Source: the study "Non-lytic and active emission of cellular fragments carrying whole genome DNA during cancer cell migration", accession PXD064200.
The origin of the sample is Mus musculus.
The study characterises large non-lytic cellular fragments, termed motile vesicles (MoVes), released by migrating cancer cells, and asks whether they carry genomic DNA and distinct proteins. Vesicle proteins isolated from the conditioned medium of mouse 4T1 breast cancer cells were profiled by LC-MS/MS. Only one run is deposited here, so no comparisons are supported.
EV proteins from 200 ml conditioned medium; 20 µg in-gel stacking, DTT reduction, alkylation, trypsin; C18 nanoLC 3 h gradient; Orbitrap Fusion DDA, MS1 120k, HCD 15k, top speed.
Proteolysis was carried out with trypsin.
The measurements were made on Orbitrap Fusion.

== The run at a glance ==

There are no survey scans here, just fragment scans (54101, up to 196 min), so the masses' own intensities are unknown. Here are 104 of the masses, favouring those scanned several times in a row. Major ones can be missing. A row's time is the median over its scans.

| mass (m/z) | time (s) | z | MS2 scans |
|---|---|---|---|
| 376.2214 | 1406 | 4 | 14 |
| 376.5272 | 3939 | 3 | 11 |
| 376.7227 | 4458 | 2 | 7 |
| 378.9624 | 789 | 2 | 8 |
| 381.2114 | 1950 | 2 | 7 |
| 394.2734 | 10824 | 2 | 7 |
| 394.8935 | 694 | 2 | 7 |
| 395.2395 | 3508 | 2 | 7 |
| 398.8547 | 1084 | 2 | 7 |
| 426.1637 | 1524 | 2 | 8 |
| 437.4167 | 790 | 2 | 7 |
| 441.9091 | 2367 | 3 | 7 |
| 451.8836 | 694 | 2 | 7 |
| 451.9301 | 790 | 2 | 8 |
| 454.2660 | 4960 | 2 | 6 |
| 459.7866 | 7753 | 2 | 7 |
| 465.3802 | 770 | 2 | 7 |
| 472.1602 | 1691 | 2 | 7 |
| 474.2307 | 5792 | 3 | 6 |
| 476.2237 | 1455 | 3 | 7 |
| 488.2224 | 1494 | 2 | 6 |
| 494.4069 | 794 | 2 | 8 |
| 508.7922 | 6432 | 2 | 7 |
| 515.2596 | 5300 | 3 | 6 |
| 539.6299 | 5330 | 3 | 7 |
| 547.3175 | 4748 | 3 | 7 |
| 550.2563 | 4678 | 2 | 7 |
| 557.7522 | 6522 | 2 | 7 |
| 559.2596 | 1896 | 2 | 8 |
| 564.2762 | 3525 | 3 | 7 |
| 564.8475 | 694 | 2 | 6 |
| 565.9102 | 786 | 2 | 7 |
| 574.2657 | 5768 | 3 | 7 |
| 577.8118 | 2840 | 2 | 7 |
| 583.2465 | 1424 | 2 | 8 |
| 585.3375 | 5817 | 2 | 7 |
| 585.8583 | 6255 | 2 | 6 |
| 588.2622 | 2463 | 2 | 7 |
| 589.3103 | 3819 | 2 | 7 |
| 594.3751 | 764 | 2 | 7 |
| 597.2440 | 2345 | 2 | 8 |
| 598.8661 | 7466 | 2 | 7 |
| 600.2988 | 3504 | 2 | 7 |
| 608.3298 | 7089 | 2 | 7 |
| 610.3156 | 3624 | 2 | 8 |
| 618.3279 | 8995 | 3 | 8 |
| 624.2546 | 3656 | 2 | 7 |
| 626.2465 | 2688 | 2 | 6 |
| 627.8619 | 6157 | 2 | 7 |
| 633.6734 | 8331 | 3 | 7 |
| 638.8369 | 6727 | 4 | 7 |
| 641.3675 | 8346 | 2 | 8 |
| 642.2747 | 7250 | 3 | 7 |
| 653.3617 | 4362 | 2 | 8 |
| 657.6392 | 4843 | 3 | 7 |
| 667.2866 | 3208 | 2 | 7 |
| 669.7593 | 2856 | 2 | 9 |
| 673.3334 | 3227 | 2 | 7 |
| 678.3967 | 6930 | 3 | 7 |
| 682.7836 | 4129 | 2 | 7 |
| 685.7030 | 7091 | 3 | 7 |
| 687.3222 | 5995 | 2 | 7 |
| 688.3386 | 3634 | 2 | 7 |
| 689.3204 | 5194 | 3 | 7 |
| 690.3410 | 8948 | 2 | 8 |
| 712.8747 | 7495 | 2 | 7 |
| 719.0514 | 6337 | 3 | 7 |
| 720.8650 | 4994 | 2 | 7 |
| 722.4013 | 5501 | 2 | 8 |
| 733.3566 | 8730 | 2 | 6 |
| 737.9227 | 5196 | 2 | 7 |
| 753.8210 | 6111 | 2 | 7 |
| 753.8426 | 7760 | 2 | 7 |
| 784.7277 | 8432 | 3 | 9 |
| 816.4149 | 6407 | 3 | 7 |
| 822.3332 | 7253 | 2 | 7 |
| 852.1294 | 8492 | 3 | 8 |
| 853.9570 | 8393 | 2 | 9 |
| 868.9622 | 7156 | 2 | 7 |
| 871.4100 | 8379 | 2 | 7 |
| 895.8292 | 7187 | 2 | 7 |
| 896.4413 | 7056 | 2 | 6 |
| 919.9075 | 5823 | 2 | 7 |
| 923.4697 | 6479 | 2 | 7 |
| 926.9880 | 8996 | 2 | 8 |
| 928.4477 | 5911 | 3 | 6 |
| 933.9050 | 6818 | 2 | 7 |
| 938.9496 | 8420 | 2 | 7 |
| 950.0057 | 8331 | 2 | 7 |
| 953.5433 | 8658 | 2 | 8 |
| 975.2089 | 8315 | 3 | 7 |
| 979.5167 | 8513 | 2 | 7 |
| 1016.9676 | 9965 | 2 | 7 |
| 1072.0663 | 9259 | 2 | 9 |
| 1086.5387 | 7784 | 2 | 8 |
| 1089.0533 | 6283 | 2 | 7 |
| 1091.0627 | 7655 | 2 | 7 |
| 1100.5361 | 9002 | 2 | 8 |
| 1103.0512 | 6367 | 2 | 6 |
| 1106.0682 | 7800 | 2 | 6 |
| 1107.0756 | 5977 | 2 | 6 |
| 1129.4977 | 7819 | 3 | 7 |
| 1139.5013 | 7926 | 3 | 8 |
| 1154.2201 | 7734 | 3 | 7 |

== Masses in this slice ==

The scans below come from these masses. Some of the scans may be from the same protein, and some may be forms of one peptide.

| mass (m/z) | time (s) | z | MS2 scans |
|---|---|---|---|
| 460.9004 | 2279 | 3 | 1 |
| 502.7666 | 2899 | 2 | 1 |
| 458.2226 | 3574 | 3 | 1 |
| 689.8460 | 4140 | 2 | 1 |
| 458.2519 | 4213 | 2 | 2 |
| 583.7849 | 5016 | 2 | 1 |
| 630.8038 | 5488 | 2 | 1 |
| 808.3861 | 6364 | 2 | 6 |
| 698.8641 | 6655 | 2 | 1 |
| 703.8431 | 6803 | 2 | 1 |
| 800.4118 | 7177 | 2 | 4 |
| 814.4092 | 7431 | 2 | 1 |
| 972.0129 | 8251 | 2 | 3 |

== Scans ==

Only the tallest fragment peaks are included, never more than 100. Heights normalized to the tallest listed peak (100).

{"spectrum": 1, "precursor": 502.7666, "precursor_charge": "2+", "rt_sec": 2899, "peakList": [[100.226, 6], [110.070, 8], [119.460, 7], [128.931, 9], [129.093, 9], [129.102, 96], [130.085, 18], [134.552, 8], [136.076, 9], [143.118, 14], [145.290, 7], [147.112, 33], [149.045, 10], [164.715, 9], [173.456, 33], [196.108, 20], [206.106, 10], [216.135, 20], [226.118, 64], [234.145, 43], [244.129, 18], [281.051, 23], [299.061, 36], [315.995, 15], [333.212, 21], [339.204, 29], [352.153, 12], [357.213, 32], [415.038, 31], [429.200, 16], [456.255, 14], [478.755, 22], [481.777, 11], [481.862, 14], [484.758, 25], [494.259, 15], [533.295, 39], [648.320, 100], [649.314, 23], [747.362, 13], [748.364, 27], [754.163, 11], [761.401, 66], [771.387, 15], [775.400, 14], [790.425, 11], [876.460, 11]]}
Peak labels: [(648.320, "y6"), (129.102, "y1-H2O"), (761.401, "y7"), (226.118, "b2-H2O"), (234.145, "y2"), (533.295, "y5"), (147.112, "y1"), (357.213, "b3"), (339.204, "b3-H2O"), (333.212, "y3"), (216.135, "a2"), (130.085, "y1-NH3"), (244.129, "b2"), (429.200, "int(LDAE)"), (771.387, "b7")]
Likeliest peptide: (fo)-SKLDAEVSK, probability 0.80; else S(fo)KLDAEVSK, probability 0.10
From: Catenin alpha-1 (Ctnna1, P26231)

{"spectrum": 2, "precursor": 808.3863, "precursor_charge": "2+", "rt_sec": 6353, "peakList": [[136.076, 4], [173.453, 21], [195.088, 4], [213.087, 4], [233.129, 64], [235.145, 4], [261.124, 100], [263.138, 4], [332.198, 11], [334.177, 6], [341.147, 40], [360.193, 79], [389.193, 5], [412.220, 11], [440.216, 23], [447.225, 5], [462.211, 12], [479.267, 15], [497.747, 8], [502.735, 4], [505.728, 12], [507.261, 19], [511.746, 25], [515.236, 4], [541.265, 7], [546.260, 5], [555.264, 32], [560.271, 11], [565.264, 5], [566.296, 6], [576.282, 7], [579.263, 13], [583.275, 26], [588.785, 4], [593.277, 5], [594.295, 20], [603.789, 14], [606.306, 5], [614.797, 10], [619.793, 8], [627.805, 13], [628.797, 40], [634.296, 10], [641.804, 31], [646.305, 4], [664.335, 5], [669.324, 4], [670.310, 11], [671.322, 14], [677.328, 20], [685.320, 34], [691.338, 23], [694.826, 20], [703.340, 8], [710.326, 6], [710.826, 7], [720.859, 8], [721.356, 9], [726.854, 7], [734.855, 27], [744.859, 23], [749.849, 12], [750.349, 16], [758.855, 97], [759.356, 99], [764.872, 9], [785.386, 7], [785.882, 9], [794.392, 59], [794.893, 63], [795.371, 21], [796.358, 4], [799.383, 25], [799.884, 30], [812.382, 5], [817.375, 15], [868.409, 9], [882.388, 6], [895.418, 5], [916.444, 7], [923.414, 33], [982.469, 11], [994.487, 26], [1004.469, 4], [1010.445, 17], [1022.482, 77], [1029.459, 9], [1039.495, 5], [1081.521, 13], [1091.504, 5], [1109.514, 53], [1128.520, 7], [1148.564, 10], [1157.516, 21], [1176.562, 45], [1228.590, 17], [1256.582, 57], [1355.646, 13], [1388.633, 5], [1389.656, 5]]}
Peak labels: no assignments
Likeliest peptide: unknown

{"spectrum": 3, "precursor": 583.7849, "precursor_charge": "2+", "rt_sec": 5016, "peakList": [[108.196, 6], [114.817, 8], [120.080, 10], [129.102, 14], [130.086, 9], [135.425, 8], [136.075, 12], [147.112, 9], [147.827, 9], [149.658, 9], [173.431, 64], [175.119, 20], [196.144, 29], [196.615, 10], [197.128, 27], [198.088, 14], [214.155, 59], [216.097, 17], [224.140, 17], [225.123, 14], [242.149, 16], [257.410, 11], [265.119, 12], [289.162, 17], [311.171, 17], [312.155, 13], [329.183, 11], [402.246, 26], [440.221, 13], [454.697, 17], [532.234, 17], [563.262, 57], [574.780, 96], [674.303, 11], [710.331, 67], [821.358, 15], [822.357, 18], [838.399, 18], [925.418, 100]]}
Peak labels: [(925.418, "y7"), (574.780, "parent-H2O++"), (710.331, "y5"), (214.155, "a2"), (563.262, "y4"), (402.246, "y3"), (175.119, "y1"), (454.697, "y7-NH3++"), (216.097, "int(SQ)"), (311.171, "b3-H2O"), (224.140, "b2-H2O"), (289.162, "y2"), (242.149, "b2"), (821.358, "y6-NH3"), (198.088, "int(SQ-H2O)"), (225.123, "b2-NH3"), (312.155, "b3-NH3"), (329.183, "b3"), (120.080, "Imm-F")]
Likeliest peptide: QLSQFC(cm)LNR, probability 0.99
From: FXYD domain-containing ion transport regulator 5 (Fxyd5, P97808)

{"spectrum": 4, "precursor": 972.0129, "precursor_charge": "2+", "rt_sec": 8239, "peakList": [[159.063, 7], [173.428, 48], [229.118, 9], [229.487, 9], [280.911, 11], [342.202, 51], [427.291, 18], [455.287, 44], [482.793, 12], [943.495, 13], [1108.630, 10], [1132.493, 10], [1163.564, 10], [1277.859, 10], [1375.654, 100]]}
Peak labels: [(1375.654, "y12"), (342.202, "b3"), (455.287, "b4"), (427.291, "a4"), (943.495, "y8"), (1163.564, "y10"), (229.118, "int(ID)")]
Likeliest peptide: IIDLIPDGYPQISC(cm)LPK, probability 0.90
From: Sodium/potassium-transporting ATPase subunit beta-3 (Atp1b3, P97370)

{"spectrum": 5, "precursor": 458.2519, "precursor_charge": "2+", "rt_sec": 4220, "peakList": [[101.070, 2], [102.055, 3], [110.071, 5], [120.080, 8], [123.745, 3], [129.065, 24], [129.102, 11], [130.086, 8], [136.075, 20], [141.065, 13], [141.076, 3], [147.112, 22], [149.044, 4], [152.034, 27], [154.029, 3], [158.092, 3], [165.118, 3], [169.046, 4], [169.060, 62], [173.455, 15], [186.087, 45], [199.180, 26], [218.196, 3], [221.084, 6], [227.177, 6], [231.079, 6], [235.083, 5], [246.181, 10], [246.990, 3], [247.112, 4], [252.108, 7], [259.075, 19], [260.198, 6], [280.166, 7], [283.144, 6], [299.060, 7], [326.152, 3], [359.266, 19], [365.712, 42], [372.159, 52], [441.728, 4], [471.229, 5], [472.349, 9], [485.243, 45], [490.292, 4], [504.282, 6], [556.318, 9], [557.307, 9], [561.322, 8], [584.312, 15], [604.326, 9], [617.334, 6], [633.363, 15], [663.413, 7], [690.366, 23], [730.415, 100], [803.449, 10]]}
Peak labels: [(730.415, "y6"), (169.060, "b2-NH3"), (372.159, "int(PC(cm)I)"), (186.087, "b2"), (485.243, "int(PC(cm)IL)"), (365.712, "y6++"), (199.180, "int(IL-CO)"), (147.112, "y1"), (259.075, "int(PC(cm))"), (359.266, "y3"), (584.312, "int(PC(cm)ILV)"), (633.363, "y5"), (129.102, "y1-H2O"), (246.181, "y2"), (472.349, "y4"), (130.086, "y1-NH3"), (227.177, "int(IL)"), (231.079, "int(PC(cm)-CO)"), (158.092, "a2"), (101.070, "Imm-Q")]
Likeliest peptide: GQPC(cm)ILVK, probability 0.99
From: Sodium/potassium-transporting ATPase subunit beta-3 (Atp1b3, P97370)

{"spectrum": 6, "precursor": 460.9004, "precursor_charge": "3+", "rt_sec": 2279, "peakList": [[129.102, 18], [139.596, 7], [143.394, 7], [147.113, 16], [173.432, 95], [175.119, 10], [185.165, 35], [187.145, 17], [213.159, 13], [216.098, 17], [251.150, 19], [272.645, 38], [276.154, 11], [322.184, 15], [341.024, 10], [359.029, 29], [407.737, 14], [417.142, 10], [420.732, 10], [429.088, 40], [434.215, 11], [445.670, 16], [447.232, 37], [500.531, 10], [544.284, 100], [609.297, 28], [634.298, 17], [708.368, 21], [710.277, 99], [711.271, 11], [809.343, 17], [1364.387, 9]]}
Peak labels: [(544.284, "y5"), (272.645, "y5++"), (447.232, "y4"), (609.297, "b6"), (708.368, "b7"), (251.150, "b2"), (634.298, "y12++"), (322.184, "b3"), (175.119, "y1")]
Likeliest peptide: LHATEGVEPGSQR, probability 0.99
From: Ubiquitin domain-containing protein 2 (Ubtd2, Q6PGH0)

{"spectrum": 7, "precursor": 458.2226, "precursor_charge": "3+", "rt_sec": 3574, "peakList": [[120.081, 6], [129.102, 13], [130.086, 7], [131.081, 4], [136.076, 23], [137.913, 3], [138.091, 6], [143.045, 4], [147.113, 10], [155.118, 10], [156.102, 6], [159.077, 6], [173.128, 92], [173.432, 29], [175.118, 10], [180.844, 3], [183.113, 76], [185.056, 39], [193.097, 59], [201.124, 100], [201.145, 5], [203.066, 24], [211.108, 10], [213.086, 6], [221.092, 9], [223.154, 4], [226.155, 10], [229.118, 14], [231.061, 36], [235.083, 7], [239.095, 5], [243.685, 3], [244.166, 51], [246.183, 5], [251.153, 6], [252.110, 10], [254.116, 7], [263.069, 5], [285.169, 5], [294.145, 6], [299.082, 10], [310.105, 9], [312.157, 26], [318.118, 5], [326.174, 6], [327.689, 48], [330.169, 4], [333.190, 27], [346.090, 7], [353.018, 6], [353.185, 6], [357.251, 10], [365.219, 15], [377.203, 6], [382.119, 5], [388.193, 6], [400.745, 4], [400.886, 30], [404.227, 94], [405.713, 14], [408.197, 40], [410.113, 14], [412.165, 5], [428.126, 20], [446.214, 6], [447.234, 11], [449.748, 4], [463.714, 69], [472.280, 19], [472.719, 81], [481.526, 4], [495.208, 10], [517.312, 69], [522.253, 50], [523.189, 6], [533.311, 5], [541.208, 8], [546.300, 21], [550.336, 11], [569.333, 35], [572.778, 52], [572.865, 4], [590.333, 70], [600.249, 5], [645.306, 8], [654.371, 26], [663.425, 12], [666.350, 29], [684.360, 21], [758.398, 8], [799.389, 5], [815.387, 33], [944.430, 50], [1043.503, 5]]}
Peak labels: [(201.124, "a2"), (404.227, "y4"), (472.719, "y8++"), (517.312, "y5"), (463.714, "y8-H2O++"), (572.778, "y10++"), (522.253, "y9++"), (944.430, "y8"), (327.689, "y6++"), (408.197, "y7++"), (815.387, "y7"), (333.190, "y3"), (654.371, "y6"), (312.157, "b3-H2O"), (428.126, "int(EC(cm)H)"), (229.118, "b2"), (410.113, "int(EC(cm)H-H2O)"), (175.118, "y1"), (211.108, "b2-H2O"), (299.082, "int(C(cm)H)"), (541.208, "int(EC(cm)HI)"), (251.153, "int(HI)"), (159.077, "int(GT)"), (412.165, "int(C(cm)HI)"), (1043.503, "y9"), (330.169, "b3"), (223.154, "int(HI-CO)"), (131.081, "int(GT-CO)")]
Likeliest peptide: EVTVEC(cm)HIAGTR, probability 0.99
From: Sodium/potassium-transporting ATPase subunit beta-3 (Atp1b3, P97370)

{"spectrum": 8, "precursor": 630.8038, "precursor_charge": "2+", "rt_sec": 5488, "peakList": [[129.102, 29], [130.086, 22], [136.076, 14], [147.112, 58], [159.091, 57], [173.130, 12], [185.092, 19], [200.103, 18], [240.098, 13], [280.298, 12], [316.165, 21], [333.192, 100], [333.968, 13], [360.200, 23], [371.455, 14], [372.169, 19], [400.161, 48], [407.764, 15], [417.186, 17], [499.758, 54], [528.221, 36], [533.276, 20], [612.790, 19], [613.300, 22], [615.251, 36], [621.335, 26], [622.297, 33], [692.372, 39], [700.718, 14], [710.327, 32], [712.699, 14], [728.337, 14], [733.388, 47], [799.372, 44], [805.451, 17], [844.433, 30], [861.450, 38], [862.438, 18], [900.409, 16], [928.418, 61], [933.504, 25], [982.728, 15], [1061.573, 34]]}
Peak labels: [(333.192, "y2"), (928.418, "b8"), (147.112, "y1"), (159.091, "Imm-W"), (499.758, "y8++"), (400.161, "b3"), (733.388, "y6"), (799.372, "b7"), (861.450, "y7"), (528.221, "b4"), (615.251, "b5"), (622.297, "parent-NH3++"), (710.327, "b6-H2O"), (129.102, "y1-H2O"), (130.086, "y1-NH3"), (316.165, "y2-NH3"), (533.276, "y4"), (372.169, "a3"), (728.337, "b6")]
Likeliest peptide: (fo)-SFHQSLAEWK, probability 0.85; else S(fo)FHQSLAEWK, probability 0.05
From: Sodium/potassium-transporting ATPase subunit beta-3 (Atp1b3, P97370)

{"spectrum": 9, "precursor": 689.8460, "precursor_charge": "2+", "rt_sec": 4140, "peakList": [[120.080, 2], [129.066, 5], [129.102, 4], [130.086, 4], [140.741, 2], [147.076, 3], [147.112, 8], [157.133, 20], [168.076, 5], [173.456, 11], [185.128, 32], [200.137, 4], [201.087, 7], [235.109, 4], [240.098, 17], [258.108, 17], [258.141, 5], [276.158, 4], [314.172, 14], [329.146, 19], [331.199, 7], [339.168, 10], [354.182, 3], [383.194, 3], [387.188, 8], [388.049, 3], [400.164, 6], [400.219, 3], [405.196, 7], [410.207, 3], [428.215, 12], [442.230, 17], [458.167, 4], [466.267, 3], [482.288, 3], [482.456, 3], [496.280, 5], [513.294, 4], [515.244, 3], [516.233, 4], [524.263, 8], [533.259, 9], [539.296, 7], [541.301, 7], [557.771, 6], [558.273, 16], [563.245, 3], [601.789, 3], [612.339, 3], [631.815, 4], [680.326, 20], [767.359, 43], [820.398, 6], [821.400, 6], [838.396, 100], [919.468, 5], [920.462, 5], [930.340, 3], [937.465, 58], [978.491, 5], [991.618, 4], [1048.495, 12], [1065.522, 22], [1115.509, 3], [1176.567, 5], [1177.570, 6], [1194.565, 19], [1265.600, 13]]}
Peak labels: [(838.396, "y7"), (937.465, "y8"), (767.359, "y6"), (185.128, "b2"), (1065.522, "y9"), (680.326, "y5"), (157.133, "a2"), (329.146, "int(AEQ)"), (1194.565, "y10"), (240.098, "int(EQ-H2O)"), (258.108, "int(EQ)"), (442.230, "b4"), (314.172, "b3"), (1265.600, "y11"), (428.215, "int(AEQV)"), (1048.495, "y9-NH3"), (533.259, "y4"), (387.188, "y3-H2O"), (147.112, "y1"), (541.301, "b5"), (201.087, "int(AE)"), (405.196, "y3"), (1177.570, "y10-H2O 13C"), (1176.567, "y10-H2O"), (129.102, "y1-H2O"), (516.233, "y4-NH3"), (130.086, "y1-NH3"), (276.158, "y2"), (235.109, "int(SF)"), (515.244, "y4-H2O"), (612.339, "b6"), (120.080, "Imm-F")]
Likeliest peptide: IAEQVASFQEEK, probability 0.99
From: Catenin alpha-1 (Ctnna1, P26231)

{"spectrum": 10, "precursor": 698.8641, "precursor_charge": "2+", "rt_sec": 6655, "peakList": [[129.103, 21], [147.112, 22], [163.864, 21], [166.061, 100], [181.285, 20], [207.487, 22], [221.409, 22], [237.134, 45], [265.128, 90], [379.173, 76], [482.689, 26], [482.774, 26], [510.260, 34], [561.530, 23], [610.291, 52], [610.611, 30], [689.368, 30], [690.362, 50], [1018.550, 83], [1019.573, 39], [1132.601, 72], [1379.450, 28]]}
Peak labels: [(166.061, "b1"), (265.128, "b2"), (1018.550, "y9"), (379.173, "b3"), (1132.601, "y10"), (690.362, "parent-NH3++"), (237.134, "a2"), (510.260, "y4"), (147.112, "y1"), (129.103, "y1-H2O")]
Likeliest peptide: (fo)-HVNPVQALSEFK, probability 0.35; else other, probability 0.65
From: Catenin alpha-1 (Ctnna1, P26231), if the peptide is right

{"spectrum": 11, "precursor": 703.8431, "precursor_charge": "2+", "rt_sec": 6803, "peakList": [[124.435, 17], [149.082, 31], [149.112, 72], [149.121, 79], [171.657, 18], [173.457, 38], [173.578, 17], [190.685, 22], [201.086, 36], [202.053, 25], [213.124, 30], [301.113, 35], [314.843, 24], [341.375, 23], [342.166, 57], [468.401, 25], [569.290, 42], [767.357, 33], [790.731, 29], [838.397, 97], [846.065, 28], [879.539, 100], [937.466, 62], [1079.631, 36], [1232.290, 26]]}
Peak labels: [(838.397, "y7"), (937.466, "y8"), (342.166, "b3"), (569.290, "b5"), (767.357, "y6"), (213.124, "b2")]
Likeliest peptide: (fo)-IAEQVASFQEEK, probability 0.40; else other, probability 0.60
From: Catenin alpha-1 (Ctnna1, P26231), if the peptide is right

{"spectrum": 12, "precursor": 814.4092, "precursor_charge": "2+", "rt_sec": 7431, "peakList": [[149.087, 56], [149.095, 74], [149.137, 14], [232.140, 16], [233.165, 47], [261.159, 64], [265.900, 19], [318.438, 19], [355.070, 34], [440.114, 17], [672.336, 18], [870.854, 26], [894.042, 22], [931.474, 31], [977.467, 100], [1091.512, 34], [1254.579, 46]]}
Peak labels: [(977.467, "y9"), (261.159, "b2"), (233.165, "a2"), (1254.579, "y11"), (1091.512, "y10"), (232.140, "y2")]
Likeliest peptide: LFIYNPS(fo)SGEFLGR, probability 0.20; else LFIYNPSS(fo)GEFLGR, probability 0.20; else other, probability 0.60
From: Sodium/potassium-transporting ATPase subunit beta-3 (Atp1b3, P97370), if the peptide is right

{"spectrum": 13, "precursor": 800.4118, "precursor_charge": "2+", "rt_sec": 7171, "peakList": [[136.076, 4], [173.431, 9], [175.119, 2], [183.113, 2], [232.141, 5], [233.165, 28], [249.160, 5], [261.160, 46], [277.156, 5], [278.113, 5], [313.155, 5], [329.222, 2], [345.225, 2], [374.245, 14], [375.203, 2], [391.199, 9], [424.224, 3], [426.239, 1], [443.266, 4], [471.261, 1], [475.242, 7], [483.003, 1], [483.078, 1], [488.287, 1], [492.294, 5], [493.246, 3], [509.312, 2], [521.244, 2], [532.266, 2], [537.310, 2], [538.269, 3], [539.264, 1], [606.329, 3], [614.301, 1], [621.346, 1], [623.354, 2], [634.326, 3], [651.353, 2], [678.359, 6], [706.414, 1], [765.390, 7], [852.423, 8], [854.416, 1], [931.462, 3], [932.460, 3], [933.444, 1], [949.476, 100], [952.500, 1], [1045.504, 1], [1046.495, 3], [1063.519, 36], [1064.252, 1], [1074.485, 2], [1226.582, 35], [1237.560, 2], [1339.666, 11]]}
Peak labels: [(949.476, "y9"), (261.160, "b2"), (1063.519, "y10"), (1226.582, "y11"), (233.165, "a2"), (374.245, "b3"), (1339.666, "y12"), (391.199, "int(IYN)"), (852.423, "y8"), (475.242, "y9++"), (765.390, "y7"), (678.359, "y6"), (492.294, "y4"), (249.160, "int(IY-CO)"), (278.113, "int(YN)"), (232.141, "y2"), (277.156, "int(IY)"), (136.076, "Imm-Y"), (932.460, "y9-H2O 13C"), (931.462, "y9-H2O"), (538.269, "int(FIYN)"), (424.224, "int(FIY)"), (1046.495, "y10-NH3"), (634.326, "b5-NH3"), (651.353, "b5"), (175.119, "y1"), (532.266, "y10++"), (345.225, "y3"), (537.310, "b4"), (509.312, "a4"), (623.354, "a5"), (1045.504, "y10-H2O")]
Likeliest peptide: LFIYNPSSGEFLGR, probability 0.99
From: Sodium/potassium-transporting ATPase subunit beta-3 (Atp1b3, P97370)

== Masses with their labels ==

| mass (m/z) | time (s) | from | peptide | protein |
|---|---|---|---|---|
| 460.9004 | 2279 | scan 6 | LHATEGVEPGSQR | Ubtd2 |
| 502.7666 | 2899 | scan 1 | (fo)-SKLDAEVSK (site uncertain) | Ctnna1 |
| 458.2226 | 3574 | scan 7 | EVTVEC(cm)HIAGTR | Atp1b3 |
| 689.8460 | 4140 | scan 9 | IAEQVASFQEEK | Ctnna1 |
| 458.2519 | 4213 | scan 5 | GQPC(cm)ILVK | Atp1b3 |
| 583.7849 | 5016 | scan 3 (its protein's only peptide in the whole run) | QLSQFC(cm)LNR | Fxyd5 (rests on one peptide) |
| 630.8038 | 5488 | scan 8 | (fo)-SFHQSLAEWK (site uncertain) | Atp1b3 |
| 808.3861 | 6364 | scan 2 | not assigned | - |
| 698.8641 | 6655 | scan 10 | (fo)-HVNPVQALSEFK (only a guess) | Ctnna1, if the peptide is right |
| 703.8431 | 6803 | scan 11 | (fo)-IAEQVASFQEEK (only a guess) | Ctnna1, if the peptide is right |
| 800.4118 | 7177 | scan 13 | LFIYNPSSGEFLGR | Atp1b3 |
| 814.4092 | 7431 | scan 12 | LFIYNPS(fo)SGEFLGR (only a guess) | Atp1b3, if the peptide is right |
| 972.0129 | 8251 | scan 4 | IIDLIPDGYPQISC(cm)LPK | Atp1b3 |

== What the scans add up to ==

- Scans 1 and 9: 2 peptides of Catenin alpha-1 (Ctnna1, P26231). These scans cover residues 684-704 of its 906 residues. Scans 10 and 11 may belong here too.
- Scans 4, 5, 7, 8 and 13: 5 peptides of Sodium/potassium-transporting ATPase subunit beta-3 (Atp1b3, P97370). These scans cover residues 8-31, 167-174, 178-194 and 244-255 of its 278 residues. Scan 12 may belong here too.